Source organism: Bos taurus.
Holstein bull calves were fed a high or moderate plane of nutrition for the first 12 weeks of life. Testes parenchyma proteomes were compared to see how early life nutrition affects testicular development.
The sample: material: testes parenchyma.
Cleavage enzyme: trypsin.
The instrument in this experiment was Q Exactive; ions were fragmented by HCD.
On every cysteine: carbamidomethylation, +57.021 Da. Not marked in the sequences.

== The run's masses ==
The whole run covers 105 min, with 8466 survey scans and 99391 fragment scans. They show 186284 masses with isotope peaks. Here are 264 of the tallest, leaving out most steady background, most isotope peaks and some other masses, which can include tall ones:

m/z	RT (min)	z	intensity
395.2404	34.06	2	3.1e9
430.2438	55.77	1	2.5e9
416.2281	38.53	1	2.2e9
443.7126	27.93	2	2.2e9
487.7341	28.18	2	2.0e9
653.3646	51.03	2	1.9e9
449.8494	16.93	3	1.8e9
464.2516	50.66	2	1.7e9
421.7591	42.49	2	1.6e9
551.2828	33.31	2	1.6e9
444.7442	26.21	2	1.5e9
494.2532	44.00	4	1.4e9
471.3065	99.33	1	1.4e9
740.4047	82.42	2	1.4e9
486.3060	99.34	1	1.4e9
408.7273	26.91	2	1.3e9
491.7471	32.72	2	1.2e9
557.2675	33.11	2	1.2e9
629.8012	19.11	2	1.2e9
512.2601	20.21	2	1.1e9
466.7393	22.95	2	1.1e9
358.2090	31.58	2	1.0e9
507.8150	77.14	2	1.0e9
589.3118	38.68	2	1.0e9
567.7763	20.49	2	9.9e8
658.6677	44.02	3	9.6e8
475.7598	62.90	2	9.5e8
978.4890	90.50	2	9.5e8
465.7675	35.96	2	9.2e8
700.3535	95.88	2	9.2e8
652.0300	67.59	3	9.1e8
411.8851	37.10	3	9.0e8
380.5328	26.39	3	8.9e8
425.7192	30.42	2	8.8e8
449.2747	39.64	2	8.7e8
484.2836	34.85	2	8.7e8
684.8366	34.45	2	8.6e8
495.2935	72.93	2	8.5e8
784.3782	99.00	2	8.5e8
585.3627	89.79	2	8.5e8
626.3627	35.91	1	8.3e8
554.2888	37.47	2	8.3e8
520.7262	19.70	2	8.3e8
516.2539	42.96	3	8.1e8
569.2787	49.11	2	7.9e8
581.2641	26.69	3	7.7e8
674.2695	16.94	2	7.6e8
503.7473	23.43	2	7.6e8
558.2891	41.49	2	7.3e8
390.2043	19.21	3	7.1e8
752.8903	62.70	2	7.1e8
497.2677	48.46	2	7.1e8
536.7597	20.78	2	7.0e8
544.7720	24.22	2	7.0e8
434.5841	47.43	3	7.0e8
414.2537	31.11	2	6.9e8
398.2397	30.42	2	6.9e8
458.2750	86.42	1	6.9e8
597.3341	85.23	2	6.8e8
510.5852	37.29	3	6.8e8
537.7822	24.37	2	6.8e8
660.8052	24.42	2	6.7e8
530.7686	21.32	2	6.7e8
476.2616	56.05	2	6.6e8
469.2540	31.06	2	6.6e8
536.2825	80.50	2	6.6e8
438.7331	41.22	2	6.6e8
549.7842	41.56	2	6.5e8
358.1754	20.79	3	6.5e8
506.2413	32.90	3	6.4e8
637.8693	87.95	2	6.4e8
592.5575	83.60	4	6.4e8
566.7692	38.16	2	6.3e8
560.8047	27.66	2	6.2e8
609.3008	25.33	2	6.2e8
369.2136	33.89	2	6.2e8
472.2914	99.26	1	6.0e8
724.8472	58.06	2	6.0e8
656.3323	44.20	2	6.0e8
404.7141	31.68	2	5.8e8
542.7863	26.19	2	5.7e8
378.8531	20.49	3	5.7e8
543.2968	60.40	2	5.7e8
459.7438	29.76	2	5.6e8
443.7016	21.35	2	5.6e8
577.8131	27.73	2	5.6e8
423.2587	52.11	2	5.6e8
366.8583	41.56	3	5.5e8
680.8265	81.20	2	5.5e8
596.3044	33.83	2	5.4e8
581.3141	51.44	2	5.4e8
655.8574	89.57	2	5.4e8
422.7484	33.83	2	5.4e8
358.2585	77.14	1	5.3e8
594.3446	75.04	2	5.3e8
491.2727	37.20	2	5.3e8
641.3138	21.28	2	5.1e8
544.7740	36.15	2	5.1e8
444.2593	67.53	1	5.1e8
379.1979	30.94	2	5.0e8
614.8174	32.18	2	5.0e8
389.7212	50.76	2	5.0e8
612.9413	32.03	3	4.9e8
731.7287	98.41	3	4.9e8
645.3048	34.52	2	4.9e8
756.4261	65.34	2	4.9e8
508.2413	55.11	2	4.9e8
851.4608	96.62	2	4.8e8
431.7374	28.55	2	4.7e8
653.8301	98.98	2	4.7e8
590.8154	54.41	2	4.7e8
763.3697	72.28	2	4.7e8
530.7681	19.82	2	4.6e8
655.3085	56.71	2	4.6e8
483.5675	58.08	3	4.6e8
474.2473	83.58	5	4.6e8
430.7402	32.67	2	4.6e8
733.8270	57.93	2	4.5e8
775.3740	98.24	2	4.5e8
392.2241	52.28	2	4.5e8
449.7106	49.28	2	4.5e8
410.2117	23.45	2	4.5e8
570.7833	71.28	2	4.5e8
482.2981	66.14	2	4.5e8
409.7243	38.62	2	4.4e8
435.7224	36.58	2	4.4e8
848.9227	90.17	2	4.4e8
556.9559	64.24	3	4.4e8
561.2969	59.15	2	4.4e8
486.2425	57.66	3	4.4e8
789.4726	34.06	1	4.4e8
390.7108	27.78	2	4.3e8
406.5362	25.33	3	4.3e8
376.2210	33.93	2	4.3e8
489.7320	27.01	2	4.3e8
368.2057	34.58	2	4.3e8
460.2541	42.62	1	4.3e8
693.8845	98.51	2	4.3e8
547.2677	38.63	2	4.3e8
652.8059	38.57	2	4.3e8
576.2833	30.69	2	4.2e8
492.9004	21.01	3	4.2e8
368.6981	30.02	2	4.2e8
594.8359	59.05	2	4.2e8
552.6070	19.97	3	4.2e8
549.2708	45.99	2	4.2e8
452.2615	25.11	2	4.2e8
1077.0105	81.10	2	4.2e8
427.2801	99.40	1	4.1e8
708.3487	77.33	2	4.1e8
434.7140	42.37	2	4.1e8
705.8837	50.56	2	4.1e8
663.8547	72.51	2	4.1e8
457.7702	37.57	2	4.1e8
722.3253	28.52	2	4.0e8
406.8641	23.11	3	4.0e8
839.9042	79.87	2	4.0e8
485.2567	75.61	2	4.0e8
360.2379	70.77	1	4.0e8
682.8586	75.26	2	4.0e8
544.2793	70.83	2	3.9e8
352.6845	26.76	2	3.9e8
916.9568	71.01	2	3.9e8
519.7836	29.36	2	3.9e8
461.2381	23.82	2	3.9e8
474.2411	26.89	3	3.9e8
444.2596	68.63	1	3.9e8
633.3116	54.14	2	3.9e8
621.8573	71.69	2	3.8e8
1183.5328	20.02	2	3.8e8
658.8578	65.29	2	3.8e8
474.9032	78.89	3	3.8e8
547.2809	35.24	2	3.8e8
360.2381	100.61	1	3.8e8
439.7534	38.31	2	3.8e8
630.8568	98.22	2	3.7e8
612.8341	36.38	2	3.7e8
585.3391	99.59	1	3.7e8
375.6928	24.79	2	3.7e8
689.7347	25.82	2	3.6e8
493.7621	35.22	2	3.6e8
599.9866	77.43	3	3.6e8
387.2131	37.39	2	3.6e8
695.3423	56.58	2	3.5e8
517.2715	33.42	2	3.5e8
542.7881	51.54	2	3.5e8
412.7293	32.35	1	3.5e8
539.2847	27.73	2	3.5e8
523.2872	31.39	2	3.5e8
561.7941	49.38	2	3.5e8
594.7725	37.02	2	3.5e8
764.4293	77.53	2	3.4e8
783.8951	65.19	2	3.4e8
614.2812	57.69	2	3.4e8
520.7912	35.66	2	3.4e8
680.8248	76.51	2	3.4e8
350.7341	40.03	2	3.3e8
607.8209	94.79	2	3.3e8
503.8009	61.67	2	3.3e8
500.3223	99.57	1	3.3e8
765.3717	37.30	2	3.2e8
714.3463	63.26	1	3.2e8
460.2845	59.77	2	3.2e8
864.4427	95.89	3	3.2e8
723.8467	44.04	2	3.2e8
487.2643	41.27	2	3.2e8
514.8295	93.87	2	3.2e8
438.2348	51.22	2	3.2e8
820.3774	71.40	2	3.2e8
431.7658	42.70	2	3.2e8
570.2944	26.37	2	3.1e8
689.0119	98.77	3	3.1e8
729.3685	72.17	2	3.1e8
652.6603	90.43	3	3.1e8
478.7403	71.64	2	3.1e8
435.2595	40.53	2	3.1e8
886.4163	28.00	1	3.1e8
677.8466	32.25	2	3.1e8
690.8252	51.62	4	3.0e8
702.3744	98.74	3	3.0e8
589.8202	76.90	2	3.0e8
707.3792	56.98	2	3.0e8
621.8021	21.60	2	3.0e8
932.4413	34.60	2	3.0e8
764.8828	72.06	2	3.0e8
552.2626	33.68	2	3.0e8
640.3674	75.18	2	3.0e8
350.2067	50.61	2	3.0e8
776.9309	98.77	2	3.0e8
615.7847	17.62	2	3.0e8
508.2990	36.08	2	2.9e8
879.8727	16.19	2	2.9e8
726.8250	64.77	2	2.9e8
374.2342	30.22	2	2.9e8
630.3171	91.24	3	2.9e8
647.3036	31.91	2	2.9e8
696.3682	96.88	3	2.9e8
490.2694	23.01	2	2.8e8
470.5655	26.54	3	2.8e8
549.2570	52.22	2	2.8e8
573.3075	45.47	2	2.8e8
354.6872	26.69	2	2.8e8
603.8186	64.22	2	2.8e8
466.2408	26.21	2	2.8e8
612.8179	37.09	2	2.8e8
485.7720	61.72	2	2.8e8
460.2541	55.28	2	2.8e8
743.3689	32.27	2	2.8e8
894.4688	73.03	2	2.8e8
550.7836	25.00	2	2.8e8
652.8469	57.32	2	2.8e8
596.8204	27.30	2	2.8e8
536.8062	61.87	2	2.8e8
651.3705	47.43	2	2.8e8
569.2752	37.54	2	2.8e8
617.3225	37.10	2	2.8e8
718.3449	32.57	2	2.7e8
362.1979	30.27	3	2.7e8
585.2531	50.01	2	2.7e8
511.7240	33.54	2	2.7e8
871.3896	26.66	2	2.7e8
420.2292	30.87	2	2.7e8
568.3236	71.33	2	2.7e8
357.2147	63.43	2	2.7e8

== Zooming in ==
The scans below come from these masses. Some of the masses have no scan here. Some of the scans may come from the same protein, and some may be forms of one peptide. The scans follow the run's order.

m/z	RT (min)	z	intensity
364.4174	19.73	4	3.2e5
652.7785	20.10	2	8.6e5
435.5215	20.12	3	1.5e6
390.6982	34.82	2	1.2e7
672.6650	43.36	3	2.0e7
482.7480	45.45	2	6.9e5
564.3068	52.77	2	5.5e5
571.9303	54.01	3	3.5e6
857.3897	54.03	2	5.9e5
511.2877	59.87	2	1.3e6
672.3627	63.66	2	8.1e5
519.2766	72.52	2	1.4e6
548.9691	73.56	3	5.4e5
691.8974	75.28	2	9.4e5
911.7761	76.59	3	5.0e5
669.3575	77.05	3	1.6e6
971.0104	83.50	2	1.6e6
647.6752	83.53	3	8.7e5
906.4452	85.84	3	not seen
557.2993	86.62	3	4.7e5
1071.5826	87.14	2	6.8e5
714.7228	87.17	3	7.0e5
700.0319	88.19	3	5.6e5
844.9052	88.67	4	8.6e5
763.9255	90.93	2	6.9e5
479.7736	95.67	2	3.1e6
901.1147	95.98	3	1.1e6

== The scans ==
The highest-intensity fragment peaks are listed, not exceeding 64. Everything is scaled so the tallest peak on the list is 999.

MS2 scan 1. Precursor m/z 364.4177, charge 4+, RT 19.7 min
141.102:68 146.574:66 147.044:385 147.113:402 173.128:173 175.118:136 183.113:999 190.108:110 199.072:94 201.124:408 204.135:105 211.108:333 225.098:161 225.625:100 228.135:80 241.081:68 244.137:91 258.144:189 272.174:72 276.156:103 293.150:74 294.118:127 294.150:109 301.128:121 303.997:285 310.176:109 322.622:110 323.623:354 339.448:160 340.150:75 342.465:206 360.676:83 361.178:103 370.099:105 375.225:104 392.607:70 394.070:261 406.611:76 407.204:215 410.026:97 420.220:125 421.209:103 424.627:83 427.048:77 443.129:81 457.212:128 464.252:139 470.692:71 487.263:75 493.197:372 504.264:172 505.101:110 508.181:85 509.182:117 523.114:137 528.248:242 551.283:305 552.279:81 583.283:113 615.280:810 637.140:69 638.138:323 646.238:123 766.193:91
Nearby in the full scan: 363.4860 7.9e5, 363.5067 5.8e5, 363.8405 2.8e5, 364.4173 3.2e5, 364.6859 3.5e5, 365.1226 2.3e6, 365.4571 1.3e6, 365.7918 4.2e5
Assigned peaks: no ion series assigned
Hits: none found

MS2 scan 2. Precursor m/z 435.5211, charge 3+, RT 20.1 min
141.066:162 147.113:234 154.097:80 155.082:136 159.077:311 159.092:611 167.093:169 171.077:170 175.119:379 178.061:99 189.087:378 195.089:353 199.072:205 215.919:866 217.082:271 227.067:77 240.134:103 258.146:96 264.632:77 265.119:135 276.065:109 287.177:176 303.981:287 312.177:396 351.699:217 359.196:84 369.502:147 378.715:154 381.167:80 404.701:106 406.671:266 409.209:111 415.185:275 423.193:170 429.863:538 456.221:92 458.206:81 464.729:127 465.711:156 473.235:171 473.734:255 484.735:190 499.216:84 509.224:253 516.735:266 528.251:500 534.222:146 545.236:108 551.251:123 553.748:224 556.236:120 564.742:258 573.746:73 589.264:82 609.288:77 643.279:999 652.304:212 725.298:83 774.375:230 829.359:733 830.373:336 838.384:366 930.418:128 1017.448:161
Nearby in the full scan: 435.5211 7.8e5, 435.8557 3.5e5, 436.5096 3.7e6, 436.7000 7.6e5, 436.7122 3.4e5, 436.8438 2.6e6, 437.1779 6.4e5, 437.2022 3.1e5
Assigned peaks: y1 +R 175.119, y2 +H 312.177, y4 +SE 528.251, y4^2 264.632, y5 +D 643.279, y6 +W 829.359, y6^2 415.185, y7 +T 930.418, y7^2 465.711, y8 +S 1017.448, y8^2 509.224, y9^2 +E 573.746, b2 +AS 159.077, y6-NH3^2 406.671, y9-H2O^2 564.742, b2-H2O 141.066, imm(W) 159.092
Hits:
1. ASESTWDSEHR (99%)
From: DENN domain containing 4C (DENND4C, F1N032)

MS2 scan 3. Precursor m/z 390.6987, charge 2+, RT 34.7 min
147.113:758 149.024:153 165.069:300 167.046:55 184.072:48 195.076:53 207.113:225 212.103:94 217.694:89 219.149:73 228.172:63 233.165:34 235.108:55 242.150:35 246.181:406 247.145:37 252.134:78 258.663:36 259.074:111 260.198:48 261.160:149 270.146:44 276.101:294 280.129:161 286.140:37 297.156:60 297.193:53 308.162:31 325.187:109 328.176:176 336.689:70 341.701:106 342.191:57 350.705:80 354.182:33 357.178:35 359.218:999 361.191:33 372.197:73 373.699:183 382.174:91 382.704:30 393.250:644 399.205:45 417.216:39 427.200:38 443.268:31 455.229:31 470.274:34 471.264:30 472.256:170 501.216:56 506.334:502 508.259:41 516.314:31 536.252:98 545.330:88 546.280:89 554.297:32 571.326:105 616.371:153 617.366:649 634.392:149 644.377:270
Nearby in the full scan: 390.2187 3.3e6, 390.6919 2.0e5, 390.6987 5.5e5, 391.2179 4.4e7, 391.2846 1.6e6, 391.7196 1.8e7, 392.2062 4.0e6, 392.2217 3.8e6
Assigned peaks: no ion series assigned
Hits: no peptide assigned

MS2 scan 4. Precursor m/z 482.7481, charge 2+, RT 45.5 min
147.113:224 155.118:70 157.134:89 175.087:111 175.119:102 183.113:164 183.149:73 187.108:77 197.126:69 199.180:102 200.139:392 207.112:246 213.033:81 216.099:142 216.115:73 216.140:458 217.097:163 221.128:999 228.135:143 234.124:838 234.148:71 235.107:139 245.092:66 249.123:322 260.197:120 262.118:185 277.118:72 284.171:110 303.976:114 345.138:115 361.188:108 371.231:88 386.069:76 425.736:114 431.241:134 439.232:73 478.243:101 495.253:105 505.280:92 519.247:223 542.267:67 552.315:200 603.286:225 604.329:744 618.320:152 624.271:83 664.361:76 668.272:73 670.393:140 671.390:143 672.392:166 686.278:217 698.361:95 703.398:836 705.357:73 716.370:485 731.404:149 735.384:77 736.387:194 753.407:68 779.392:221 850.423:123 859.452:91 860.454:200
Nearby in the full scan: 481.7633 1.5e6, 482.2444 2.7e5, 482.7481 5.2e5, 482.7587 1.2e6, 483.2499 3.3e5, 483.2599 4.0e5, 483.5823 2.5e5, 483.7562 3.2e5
Assigned peaks: y1 +K 147.113, y2 +H 284.171, y3 +F 431.241, y5 +GD 603.286, y6 +I 716.370, b2 +TF 249.123, y6-H2O 698.361, a2 221.128
Hits:
1. TFIGDFHK (95%)
From: Synapse-associated protein 1 (SYAP1, G5E547)

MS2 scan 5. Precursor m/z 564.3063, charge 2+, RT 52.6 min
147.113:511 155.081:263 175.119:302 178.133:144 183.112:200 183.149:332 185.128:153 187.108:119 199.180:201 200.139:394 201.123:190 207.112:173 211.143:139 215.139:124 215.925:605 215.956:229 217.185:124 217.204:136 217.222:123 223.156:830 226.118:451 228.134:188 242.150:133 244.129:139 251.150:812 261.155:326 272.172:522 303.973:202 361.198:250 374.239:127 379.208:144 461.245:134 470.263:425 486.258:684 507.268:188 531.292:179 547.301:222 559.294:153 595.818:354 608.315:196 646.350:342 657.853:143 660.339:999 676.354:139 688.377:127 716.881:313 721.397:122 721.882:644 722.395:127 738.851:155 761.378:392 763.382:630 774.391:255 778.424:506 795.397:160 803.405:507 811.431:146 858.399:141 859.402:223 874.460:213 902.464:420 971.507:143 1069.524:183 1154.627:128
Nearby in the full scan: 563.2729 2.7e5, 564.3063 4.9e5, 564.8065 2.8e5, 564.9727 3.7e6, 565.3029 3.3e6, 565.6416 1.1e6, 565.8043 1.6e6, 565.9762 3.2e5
Assigned peaks: y1 +R 175.119, y6 646.350, y7 +D 761.378, y8 +L 874.460, y9 +P 971.507, y9^2 486.258
Hits:
1. GVPLDTAGLER (90%)
From: Alanine--tRNA ligase (AARS2, A0AAA9SW81)

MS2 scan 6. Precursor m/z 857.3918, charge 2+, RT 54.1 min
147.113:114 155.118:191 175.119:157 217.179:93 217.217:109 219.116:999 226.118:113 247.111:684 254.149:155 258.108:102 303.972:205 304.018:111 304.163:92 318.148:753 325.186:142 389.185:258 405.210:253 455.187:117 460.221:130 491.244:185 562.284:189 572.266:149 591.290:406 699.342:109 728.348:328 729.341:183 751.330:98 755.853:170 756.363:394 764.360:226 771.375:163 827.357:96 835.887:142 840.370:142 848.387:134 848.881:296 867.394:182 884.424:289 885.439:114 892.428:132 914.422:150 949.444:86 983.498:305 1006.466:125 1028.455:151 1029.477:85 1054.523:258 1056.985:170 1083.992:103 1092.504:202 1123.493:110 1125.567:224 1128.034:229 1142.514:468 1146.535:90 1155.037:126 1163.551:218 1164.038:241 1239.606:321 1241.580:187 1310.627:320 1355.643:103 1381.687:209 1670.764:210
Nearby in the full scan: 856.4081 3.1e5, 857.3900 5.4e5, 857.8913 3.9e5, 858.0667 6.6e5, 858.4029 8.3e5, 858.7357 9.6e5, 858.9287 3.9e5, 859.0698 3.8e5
Assigned peaks: y1 +R 175.119, y2 +E 304.163, y3 +T 405.210, y4 +W 591.290, y5 +H 728.348, y6 +W 914.422, y8 +NN 1142.514, y9 +V 1241.580, y10 +N 1355.643, y12^2 +AT 764.360, b3 +ADA 258.108, b6 +TNV 572.266, b10 1123.493, y12-NH3^2 755.853, b5-H2O 455.187, p-H2O^2 848.387, p-NH3^2 848.881
Hits:
1. ADATNVNNWHWTER (99%)
From: Activator of 90 kDa heat shock protein ATPase homolog 1 (AHSA1, Q3T0G3)
Probably co-isolated: M[Oxidation]VAAATNNLCEAANAAVQGHASQEK, charge 3, m/z 858.07; its peaks: y1 147.113, b2 247.111, b3 318.148, b4 389.185, b5 460.221, y4 491.244, y5 562.284, y6 699.342, y7 756.363, y8 884.424, y10 1054.523, y11 1125.567, y12 1239.606, y14 1381.687, y16 1670.764

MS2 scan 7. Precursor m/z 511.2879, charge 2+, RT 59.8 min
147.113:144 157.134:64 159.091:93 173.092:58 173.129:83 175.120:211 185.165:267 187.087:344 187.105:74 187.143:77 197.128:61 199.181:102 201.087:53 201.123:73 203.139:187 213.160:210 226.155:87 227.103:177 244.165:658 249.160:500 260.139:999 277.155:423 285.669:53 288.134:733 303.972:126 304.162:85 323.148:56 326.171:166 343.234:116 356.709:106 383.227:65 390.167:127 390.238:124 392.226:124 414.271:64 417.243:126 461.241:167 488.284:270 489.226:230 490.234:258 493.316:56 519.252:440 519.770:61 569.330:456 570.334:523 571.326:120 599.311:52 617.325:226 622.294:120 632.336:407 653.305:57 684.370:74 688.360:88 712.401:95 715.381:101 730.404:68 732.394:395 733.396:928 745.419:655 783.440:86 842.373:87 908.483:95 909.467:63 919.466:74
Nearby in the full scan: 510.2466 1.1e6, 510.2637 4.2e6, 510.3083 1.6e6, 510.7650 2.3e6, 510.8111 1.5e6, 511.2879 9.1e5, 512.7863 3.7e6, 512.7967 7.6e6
Assigned peaks: y1 +R 175.120, y2 +E 304.162, y5 +GTG 519.252, y6 +I 632.336, y7 +L 745.419, y8 +Y 908.483, b2 +LY 277.155, b3 +L 390.238, a2 249.160
Hits:
1. LYLIGTGER (99%)
From: NudC domain-containing protein 1 (NUDCD1, E1BLF7)
Probably co-isolated: VGGHAAEYGAEALER, charge 3, m/z 510.58; its peaks: y3 417.243, y4 488.284, y5 617.325, b7 622.294, y6 688.360, b9 842.373

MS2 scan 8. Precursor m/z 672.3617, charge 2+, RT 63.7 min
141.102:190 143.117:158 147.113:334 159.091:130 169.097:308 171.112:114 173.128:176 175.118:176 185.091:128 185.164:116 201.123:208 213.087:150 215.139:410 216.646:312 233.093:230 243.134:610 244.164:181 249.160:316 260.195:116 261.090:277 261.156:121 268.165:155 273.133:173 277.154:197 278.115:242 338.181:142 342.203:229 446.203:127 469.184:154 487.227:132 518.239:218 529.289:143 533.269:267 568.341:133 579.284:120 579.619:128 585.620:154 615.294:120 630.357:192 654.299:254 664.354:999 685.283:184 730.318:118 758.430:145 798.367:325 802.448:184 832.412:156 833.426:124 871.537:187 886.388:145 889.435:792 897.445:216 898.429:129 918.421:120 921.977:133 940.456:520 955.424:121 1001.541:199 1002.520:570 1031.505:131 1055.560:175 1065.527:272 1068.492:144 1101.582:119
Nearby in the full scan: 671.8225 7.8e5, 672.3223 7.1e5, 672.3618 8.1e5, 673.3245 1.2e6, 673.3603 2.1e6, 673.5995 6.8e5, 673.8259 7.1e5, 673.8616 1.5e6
Assigned peaks: y1 +R 175.118, y6 630.357, y8 +SD 832.412, y9 +G 889.435, y10 +L 1002.520, y11 +V 1101.582, b2 +EL 243.134, b3 +V 342.203, a2 215.139
Hits:
1. ELVLGSDALSSPR (80%)
2. ELVLNGADTAVNK (15%)
The fragments do not clearly separate these candidates.
From: ACD shelterin complex subunit and telomerase recruitment factor (ACD, A0AAA9T5M6), if the peptide is right

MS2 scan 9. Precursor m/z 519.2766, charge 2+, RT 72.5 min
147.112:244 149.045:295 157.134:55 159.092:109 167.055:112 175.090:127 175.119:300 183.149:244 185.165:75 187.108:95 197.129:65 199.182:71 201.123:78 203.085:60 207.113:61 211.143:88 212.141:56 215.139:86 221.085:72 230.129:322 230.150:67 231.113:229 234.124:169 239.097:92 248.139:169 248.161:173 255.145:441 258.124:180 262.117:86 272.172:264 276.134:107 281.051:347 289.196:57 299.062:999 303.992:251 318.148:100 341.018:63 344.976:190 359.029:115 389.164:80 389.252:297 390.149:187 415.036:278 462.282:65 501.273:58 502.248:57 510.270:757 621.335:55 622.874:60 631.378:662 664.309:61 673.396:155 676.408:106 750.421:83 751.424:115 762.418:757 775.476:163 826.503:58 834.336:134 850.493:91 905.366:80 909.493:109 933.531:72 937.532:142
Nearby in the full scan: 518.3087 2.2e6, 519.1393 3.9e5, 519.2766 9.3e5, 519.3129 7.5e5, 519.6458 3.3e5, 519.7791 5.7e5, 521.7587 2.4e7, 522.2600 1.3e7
Assigned peaks: y1 +R 175.119, y3 +TL 389.252, y5 +LE 631.378, y6 +M 762.418, y7 +F 909.493, b2 +QF 276.134, b2-H2O 258.124, b3-H2O 389.164, b3-NH3 390.149, b4-H2O 502.248, a2 248.139, p-H2O^2 510.270
Hits:
1. QFMLETLR (99%)
From: Hyaluronidase-2 (HYAL2, Q8SQG8)

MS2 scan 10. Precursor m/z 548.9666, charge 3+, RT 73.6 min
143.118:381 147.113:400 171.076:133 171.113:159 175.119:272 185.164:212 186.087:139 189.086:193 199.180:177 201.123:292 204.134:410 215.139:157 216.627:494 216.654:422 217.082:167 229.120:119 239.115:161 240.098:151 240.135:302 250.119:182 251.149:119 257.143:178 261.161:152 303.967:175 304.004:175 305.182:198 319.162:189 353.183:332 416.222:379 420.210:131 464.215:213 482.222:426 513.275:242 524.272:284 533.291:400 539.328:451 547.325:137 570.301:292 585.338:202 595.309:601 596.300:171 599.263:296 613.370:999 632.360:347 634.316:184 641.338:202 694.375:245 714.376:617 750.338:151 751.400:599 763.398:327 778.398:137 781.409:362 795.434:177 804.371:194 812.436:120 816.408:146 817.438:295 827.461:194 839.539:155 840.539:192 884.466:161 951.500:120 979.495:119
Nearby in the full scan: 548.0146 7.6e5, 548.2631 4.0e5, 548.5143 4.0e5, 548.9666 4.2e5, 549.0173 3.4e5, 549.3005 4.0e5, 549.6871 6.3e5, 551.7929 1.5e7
Assigned peaks: y1 +K 147.113, y2 +G 204.134, y3 +D 319.162, y4 +Y 482.222, y5 +L 595.309, y6 +V 694.375, y7 +G 751.400, b7 781.409, y4-H2O 464.215, b2-H2O 240.135, b5-H2O 547.325, b7-H2O 763.398, int(PPLTD) 524.272
Hits:
1. EKPPLTDIGVLYDGK (99%)
From: DENN domain containing 4C (DENND4C, F1N032)

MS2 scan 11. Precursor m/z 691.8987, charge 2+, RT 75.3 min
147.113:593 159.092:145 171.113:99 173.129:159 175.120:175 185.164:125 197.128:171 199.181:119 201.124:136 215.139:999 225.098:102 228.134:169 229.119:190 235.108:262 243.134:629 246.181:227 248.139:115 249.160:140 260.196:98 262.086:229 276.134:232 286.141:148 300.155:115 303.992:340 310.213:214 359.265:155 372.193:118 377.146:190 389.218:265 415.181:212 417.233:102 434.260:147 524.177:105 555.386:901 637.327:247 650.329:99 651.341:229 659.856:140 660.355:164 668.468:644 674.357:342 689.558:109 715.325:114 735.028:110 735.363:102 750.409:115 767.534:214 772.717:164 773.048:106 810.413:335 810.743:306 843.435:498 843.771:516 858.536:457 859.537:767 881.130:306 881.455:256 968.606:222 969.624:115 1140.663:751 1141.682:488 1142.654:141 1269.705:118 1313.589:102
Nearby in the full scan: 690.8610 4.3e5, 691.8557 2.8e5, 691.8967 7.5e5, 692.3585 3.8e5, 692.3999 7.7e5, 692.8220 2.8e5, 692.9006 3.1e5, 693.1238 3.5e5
Assigned peaks: no ion series assigned
Hits: not identified

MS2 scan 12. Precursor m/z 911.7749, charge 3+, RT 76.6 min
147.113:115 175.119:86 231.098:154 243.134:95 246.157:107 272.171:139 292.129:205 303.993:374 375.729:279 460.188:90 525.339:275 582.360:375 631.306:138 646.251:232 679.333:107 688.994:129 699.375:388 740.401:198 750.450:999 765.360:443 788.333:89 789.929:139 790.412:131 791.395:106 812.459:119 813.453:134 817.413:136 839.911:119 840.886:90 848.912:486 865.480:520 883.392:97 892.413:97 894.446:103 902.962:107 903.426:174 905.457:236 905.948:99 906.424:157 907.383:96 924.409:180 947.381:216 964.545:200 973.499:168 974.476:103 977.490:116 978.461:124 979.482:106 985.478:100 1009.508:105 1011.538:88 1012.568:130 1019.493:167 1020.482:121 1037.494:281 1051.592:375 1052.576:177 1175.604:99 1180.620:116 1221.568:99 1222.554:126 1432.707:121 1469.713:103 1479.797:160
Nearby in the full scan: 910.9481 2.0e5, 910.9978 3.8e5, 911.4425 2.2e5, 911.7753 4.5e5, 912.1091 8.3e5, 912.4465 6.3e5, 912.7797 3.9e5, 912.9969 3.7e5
Assigned peaks: y1 +K 147.113, y5 525.339, y6 +G 582.360, y8 +PA 750.450, y8^2 375.729, y9 +D 865.480, y10 +V 964.545, y12 +ES 1180.620, y17^2 848.912, y18^2 +L 905.457, b2 +TE 231.098, b8 924.409, b9 +L 1037.494, y17-H2O^2 839.911, b8-NH3 907.383, b9-CH4SO 973.499, b9-H2O 1019.493, a9 1009.508, int(PTM[Oxidation]N) 460.188, int(PTM[Oxidation]NGE) 646.251
Hits:
1. TEFTQGM[Oxidation]ILPTM[Oxidation]NGESVDPAGPPALK (90%)
From: Activator of 90 kDa heat shock protein ATPase homolog 1 (AHSA1, Q3T0G3)

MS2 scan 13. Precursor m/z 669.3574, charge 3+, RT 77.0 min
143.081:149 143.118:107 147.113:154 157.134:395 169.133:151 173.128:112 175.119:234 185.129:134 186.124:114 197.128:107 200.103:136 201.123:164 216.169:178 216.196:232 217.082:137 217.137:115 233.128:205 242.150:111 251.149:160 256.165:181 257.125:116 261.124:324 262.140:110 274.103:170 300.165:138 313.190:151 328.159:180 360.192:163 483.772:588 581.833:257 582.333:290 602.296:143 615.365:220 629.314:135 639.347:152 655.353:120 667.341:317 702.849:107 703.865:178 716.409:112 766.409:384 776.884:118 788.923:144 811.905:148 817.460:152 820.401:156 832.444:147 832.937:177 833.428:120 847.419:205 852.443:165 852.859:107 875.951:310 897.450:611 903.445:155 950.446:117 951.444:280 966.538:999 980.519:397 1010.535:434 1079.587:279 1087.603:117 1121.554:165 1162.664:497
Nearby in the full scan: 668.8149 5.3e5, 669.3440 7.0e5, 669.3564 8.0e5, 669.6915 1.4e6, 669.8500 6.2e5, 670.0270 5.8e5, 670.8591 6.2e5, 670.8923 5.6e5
Assigned peaks: y1 +R 175.119, y5 655.353, y8 +PTL 966.538, y8^2 483.772, y10 +PV 1162.664, y10^2 581.833, y11^2 +D 639.347, y12^2 +E 703.865, y14^2 +GI 788.923, y15^2 +S 832.444, y16^2 +S 875.951, b2 +AA 143.081, b3 +I 256.165, y10^2 M+1 582.333
Hits:
1. AAISSGIEDPVPTLHLTER (99%)
From: CCR4-NOT transcription complex subunit 3 (CNOT3, E1BCS1)
Probably co-isolated: GAAGALMVYDITR, charge 2, m/z 669.35; its peaks: b3 200.103, b4 257.125, y5 667.341, y6 766.409, y7 897.450, y8 1010.535

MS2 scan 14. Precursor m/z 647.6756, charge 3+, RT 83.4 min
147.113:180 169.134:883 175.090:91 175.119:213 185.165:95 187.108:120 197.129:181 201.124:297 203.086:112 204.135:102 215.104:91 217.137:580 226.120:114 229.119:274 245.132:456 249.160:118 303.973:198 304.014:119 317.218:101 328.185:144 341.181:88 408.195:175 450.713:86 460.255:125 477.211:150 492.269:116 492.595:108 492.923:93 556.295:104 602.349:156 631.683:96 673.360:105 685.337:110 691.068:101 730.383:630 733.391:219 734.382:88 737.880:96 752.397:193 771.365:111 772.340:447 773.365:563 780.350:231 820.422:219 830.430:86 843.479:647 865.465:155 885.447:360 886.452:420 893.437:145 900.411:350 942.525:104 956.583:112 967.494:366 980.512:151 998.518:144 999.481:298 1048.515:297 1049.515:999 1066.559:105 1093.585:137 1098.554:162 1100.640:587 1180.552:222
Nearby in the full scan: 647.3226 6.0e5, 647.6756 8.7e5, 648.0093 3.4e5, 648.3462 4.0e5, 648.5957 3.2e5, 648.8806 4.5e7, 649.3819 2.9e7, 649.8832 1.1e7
Assigned peaks: y1 +K 147.113, y4 +QNA 460.255, y6 +NV 673.360, y7 +G 730.383, y8 +L 843.479, y9 +V 942.525, b7 771.365, b8 +E 900.411, b9 +V 999.481, b10 +V 1098.554, y2-NH3 201.124, int(EVV) 328.185
Hits:
1. LPDM[Oxidation]LNAEVVLGNVQNAK (90%)
From: U5 small nuclear ribonucleoprotein 200 kDa helicase (SNRNP200, E1BH78)

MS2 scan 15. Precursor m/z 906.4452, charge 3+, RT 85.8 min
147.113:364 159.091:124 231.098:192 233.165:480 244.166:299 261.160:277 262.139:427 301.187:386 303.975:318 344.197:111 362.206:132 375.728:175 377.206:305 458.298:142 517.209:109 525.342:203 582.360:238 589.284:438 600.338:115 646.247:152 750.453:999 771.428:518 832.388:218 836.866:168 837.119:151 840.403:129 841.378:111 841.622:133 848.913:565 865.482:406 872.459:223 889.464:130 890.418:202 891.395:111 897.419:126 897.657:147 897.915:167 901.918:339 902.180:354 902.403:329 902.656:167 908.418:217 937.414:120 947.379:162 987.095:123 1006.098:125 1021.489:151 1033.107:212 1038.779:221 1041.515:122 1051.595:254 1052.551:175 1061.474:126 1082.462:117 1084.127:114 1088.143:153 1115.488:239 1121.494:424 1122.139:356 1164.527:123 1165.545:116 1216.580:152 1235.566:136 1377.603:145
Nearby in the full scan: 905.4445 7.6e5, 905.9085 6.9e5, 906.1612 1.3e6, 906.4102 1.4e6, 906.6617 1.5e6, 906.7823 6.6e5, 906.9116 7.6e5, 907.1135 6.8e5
Compared with scan 12, the neutral mass is about 15.99 Da lighter. The peaks in common include that scan's b2, y1, y5, y6, y8, y8^2, y9 and y17^2. Shifted by that mass: scan 12's b8 to 908.418.
Assigned peaks: y1 +K 147.113, y5 525.342, y6 +G 582.360, y8 +PA 750.453, y8^2 375.728, y9 +D 865.482, y17^2 848.913, b2 +TE 231.098, b8 908.418, y17-NH3^2 840.403, b8-NH3 891.395, int(PTM[Oxidation]NG) 517.209, int(PTM[Oxidation]NGE) 646.247
Hits:
1. TEFTQGMILPTM[Oxidation]NGESVDPAGPPALK (90%)
From: Activator of 90 kDa heat shock protein ATPase homolog 1 (AHSA1, Q3T0G3)

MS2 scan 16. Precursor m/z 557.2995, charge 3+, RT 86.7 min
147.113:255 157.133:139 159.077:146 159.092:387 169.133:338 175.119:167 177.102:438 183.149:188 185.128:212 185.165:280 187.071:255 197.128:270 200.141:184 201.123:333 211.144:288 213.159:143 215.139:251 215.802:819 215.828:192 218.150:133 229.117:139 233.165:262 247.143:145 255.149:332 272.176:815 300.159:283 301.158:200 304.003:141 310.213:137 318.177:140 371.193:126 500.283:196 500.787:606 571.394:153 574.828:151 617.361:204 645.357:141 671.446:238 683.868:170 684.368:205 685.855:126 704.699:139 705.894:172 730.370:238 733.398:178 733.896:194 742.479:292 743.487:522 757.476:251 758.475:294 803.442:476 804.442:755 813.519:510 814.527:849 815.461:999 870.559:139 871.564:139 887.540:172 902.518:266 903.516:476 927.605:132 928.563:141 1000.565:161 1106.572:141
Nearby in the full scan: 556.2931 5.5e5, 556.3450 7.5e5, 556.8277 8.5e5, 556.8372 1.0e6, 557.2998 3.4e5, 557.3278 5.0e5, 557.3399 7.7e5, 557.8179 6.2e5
Assigned peaks: y1 +K 147.113, y5^2 301.158, y6 +E 730.370, y9 +TFK 1106.572, y11^2 +FI 683.868, y12^2 +V 733.398, a2 177.102, y11^2 M+1 684.368, y12^2 M+1 733.896
Hits:
1. GFVFITFKEEEPVK (90%)
From: Heterogeneous nuclear ribonucleoprotein A/B (HNRNPAB, A0A3Q1LZD9)

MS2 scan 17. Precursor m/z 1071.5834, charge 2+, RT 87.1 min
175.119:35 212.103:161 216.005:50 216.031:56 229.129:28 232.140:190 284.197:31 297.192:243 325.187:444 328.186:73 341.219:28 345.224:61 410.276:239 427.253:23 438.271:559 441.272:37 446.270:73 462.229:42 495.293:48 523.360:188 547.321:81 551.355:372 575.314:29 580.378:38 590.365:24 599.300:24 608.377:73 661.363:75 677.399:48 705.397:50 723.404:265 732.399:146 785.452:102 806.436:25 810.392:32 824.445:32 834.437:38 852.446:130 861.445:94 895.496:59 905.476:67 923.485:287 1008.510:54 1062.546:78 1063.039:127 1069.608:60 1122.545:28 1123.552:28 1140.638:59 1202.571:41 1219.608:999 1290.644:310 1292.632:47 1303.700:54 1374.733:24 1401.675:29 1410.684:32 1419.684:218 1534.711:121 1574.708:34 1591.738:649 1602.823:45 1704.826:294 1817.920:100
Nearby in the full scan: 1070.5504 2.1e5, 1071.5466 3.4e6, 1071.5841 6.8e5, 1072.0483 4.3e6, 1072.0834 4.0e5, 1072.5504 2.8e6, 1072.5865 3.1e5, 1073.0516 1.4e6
Assigned peaks: y4 462.229, y5 +L 575.314, y7 +PI 785.452, y10 +GVQ 1069.608, y11 +A 1140.638, y12 +Y 1303.700, y13 +A 1374.733, y15 +NN 1602.823, b3 +LDV 328.186, b4 +L 441.272, y8-H2O 895.496
Hits:
1. LDVLVNNAYAGVQPILNNSK (90%)
From: Dehydrogenase/reductase (SDR family) member 1 (DHRS1, Q2KIS4)
Probably co-isolated: PGGLLLGDEAPNFEANTTIGR, charge 2, m/z 1071.55; its peaks: y1 175.119, b3 212.103, y2 232.140, b4 325.187, y3 345.224, b5 438.271, y4 446.270, y5 547.321, b6 551.355, b7 608.377, y6 661.363, b8 723.404, y7 732.399, b9 852.446, y8 861.445, b10 923.485, y9 1008.510, y11 1219.608, y12 1290.644, b14 1410.684, y13 1419.684, y14 1534.711, y15 1591.738, y16 1704.826

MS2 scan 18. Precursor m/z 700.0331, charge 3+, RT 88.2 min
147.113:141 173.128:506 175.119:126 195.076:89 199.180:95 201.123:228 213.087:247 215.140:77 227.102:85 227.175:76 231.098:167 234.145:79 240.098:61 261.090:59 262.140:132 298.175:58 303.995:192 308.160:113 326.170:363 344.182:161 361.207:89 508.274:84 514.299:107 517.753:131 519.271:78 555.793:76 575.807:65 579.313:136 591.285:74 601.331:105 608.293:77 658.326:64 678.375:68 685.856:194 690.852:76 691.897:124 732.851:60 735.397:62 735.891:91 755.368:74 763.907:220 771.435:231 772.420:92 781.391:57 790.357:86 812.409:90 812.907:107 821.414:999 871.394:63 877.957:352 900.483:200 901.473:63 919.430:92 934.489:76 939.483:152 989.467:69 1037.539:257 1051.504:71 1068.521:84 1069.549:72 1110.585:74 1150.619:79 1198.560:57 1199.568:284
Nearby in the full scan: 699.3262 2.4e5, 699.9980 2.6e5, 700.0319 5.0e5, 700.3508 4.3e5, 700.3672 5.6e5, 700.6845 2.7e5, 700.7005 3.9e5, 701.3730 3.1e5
Assigned peaks: y1 +R 175.119, y4 +PLE 514.299, y5 +S 601.331, y7 +GL 771.435, y8 +E 900.483, y9 +H 1037.539, y9^2 519.271, y10 +L 1150.619, y10^2 575.807, y12^2 +GY 685.856, y13^2 +V 735.397, y14^2 +G 763.907, y15^2 +N[Deamidated] 821.414, y16^2 +L 877.957, y17^2 +L 934.489, b2 +ET 231.098, b3 +L 344.182, y15-H2O^2 812.409, y15-NH3^2 812.907, b2-H2O 213.087, b3-H2O 326.170, int(LS-CO) 173.128, int(LL-CO) 199.180, int(LS) 201.123, int(TL) 215.140, int(LL) 227.175, int(LSP) 298.175
Hits:
1. ETLLN[Deamidated]GVGYLHEGLSPLER (99%)
From: U5 small nuclear ribonucleoprotein 200 kDa helicase (SNRNP200, E1BH78)

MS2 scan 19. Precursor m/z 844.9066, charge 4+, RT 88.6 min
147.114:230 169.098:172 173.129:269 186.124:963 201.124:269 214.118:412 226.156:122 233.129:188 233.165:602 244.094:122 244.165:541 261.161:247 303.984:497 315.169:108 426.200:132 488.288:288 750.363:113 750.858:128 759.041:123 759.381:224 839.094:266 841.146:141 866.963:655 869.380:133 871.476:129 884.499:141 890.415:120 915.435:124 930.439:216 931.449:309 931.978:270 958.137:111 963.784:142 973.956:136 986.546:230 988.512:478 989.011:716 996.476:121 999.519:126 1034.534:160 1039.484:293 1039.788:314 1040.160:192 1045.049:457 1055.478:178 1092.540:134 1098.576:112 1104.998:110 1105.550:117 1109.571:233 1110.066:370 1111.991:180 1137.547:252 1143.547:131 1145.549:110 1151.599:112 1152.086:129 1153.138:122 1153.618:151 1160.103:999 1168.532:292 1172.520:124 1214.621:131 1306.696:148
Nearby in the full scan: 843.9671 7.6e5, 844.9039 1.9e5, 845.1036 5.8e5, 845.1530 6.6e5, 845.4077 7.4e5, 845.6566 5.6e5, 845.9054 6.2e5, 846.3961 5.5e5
Assigned peaks: y1 +K 147.114, y2 +P 244.165, y4 +PF 488.288, y7 +HFV 871.476, y8 +Y 1034.534, y15^2 930.439, y19^2 1143.547, y23^3 915.435, y24^3 +Q 958.137, y25^3 +D 996.476, y26^3 +E 1039.484, b2 +FL 261.161, b13^2 759.381, b24^3 963.784, y2-H2O 226.156, b13-H2O^2 750.363, b13-NH3^2 750.858, a2 233.165
Hits:
1. FLEDQIAHHPETVPSEDYYAYHFVPFPK (90%)
From: Manganese-dependent ADP-ribose/CDP-alcohol diphosphatase (ADPRM, A7YY53)

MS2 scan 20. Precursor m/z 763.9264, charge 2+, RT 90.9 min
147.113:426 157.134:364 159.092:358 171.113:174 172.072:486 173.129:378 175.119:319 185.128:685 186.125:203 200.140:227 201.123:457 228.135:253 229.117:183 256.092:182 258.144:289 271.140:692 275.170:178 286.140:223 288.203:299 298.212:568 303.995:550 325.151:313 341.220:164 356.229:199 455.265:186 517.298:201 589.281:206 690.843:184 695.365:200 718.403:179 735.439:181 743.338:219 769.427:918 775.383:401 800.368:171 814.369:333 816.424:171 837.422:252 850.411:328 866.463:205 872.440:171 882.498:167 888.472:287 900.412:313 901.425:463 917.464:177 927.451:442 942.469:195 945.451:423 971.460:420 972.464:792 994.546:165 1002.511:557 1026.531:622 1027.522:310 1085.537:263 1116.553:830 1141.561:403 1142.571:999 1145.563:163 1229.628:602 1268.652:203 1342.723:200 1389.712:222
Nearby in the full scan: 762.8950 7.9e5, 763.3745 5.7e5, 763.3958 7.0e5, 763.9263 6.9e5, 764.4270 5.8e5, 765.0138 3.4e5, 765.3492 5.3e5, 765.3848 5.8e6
Assigned peaks: y1 +K 147.113, y2 +Q 275.170, y4 +LE 517.298, y6 +EE 775.383, y7 +L 888.472, y8 +N 1002.511, y9 +N 1116.553, y10 +L 1229.628, y11 +I 1342.723, b2 +IA 185.128, b3 +I 298.212, y2-NH3 258.144, b7-NH3 735.439, a2 157.134, int(ILN) 341.220, int(ILNN) 455.265
Hits:
1. IAILNNLEELEQK (99%)
From: Pleckstrin homology like domain family B member 2 (PHLDB2, A0A3Q1MN56)

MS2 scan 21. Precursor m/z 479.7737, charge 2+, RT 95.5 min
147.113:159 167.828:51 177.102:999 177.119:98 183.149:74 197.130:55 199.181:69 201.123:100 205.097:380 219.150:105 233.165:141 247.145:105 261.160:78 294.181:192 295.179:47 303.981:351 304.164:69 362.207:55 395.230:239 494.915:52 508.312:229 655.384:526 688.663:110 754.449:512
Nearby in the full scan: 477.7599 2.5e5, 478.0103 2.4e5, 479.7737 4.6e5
Assigned peaks: y1 +K 147.113, y2 +F 294.181, y3 +T 395.230, y4 +I 508.312, y5 +F 655.384, y6 +V 754.449, b2 +GF 205.097, b3 +V 304.164, a2 177.102, int(FV-CO) 219.150, int(FI-CO) 233.165, int(FV) 247.145, int(FI) 261.160, int(FIT) 362.207
Hits:
1. GFVFITFK (99%)
From: Heterogeneous nuclear ribonucleoprotein A/B (HNRNPAB, A0A3Q1LZD9)

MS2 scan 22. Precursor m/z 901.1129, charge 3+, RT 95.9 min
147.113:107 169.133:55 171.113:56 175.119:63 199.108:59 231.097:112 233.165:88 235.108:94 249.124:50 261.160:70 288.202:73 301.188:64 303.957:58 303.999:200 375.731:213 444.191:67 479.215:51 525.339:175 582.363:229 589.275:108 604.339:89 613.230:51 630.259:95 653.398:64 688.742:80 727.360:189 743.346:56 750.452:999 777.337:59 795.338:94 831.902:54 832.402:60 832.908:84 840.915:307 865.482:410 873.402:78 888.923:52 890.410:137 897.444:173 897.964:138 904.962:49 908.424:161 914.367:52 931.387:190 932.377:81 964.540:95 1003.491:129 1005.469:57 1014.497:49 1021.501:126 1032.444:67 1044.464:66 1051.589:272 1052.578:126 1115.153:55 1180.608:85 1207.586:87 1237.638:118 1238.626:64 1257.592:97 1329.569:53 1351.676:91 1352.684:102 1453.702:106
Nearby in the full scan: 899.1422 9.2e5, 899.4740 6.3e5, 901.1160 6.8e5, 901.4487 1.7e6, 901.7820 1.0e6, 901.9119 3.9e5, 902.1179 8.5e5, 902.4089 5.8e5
Compared with scan 15, the neutral mass is about 16.00 Da lighter. Recurring here: that scan's b2, b8, y1, y5, y6, y8, y8^2 and y9. Moved by the same mass, divided by the ion's charge: that scan's y17^2 to 840.915.
Assigned peaks: y1 +K 147.113, y5 525.339, y6 +G 582.363, y7 +A 653.398, y8 +P 750.452, y8^2 375.731, y9 +D 865.482, y10 +V 964.540, y11 +S 1051.589, y12 +E 1180.608, y13 +G 1237.638, y14 +N 1351.676, y17^2 +PTM 840.915, y18^2 +L 897.444, b2 +TE 231.097, b4 +FT 479.215, b7 +QGM 795.338, b8 +I 908.424, b9 +L 1021.501, y17-H2O^2 831.902, y17-NH3^2 832.402, b7-H2O 777.337, b8-H2O 890.410, b9-H2O 1003.491, int(PT-CO) 171.113, int(PT) 199.108, int(FT) 249.124, int(PTMN) 444.191, int(PTMNGE) 630.259, y17-NH3^2 M+1 832.908, y14 M+1 1352.684
Hits:
1. TEFTQGMILPTMNGESVDPAGPPALK (99%)
From: Activator of 90 kDa heat shock protein ATPase homolog 1 (AHSA1, Q3T0G3)

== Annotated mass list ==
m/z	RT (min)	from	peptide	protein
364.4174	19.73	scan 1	unlabelled	-
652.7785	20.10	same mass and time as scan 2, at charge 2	ASESTWDSEHR	DENND4C
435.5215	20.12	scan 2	ASESTWDSEHR	DENND4C
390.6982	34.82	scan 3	unlabelled	-
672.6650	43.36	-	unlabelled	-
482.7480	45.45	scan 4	TFIGDFHK	SYAP1
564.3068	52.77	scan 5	GVPLDTAGLER	AARS2
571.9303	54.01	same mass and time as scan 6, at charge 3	ADATNVNNWHWTER	AHSA1
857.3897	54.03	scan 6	ADATNVNNWHWTER	AHSA1
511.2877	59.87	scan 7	LYLIGTGER	NUDCD1
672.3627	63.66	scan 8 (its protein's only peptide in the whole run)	ELVLGSDALSSPR (uncertain)	ACD, if the peptide is right (rests on one peptide)
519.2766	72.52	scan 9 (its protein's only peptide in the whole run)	QFMLETLR	HYAL2 (rests on one peptide)
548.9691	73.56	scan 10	EKPPLTDIGVLYDGK	DENND4C
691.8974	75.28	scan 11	unlabelled	-
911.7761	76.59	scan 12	TEFTQGM[Oxidation]ILPTM[Oxidation]NGESVDPAGPPALK	AHSA1
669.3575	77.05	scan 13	AAISSGIEDPVPTLHLTER	CNOT3
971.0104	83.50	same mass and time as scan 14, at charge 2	LPDM[Oxidation]LNAEVVLGNVQNAK	SNRNP200
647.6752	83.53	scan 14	LPDM[Oxidation]LNAEVVLGNVQNAK	SNRNP200
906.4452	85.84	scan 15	TEFTQGMILPTM[Oxidation]NGESVDPAGPPALK	AHSA1
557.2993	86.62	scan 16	GFVFITFKEEEPVK	HNRNPAB
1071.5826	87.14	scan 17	LDVLVNNAYAGVQPILNNSK	DHRS1
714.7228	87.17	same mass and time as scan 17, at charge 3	LDVLVNNAYAGVQPILNNSK	DHRS1
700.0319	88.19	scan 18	ETLLN[Deamidated]GVGYLHEGLSPLER	SNRNP200
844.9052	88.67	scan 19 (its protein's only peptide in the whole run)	FLEDQIAHHPETVPSEDYYAYHFVPFPK	ADPRM (rests on one peptide)
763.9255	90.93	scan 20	IAILNNLEELEQK	PHLDB2
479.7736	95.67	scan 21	GFVFITFK	HNRNPAB
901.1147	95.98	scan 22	TEFTQGMILPTMNGESVDPAGPPALK	AHSA1

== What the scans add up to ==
- Scans 2 and 10: 2 peptides of DENN domain containing 4C (DENND4C, F1N032). These scans cover residues 94-108 and 1157-1167 of its 1949 residues.
- Scans 6, 12, 15 and 22: 2 peptides of Activator of 90 kDa heat shock protein ATPase homolog 1 (AHSA1, Q3T0G3). These scans cover residues 17-30 and 157-182 of its 338 residues.
- Scans 14 and 18: 2 peptides of U5 small nuclear ribonucleoprotein 200 kDa helicase (SNRNP200, E1BH78). These scans cover residues 897-914 and 1611-1629 of its 2136 residues.
- Scans 16 and 21: 2 peptides of Heterogeneous nuclear ribonucleoprotein A/B (HNRNPAB, A0A3Q1LZD9). These scans cover residues 196-209 of its 332 residues.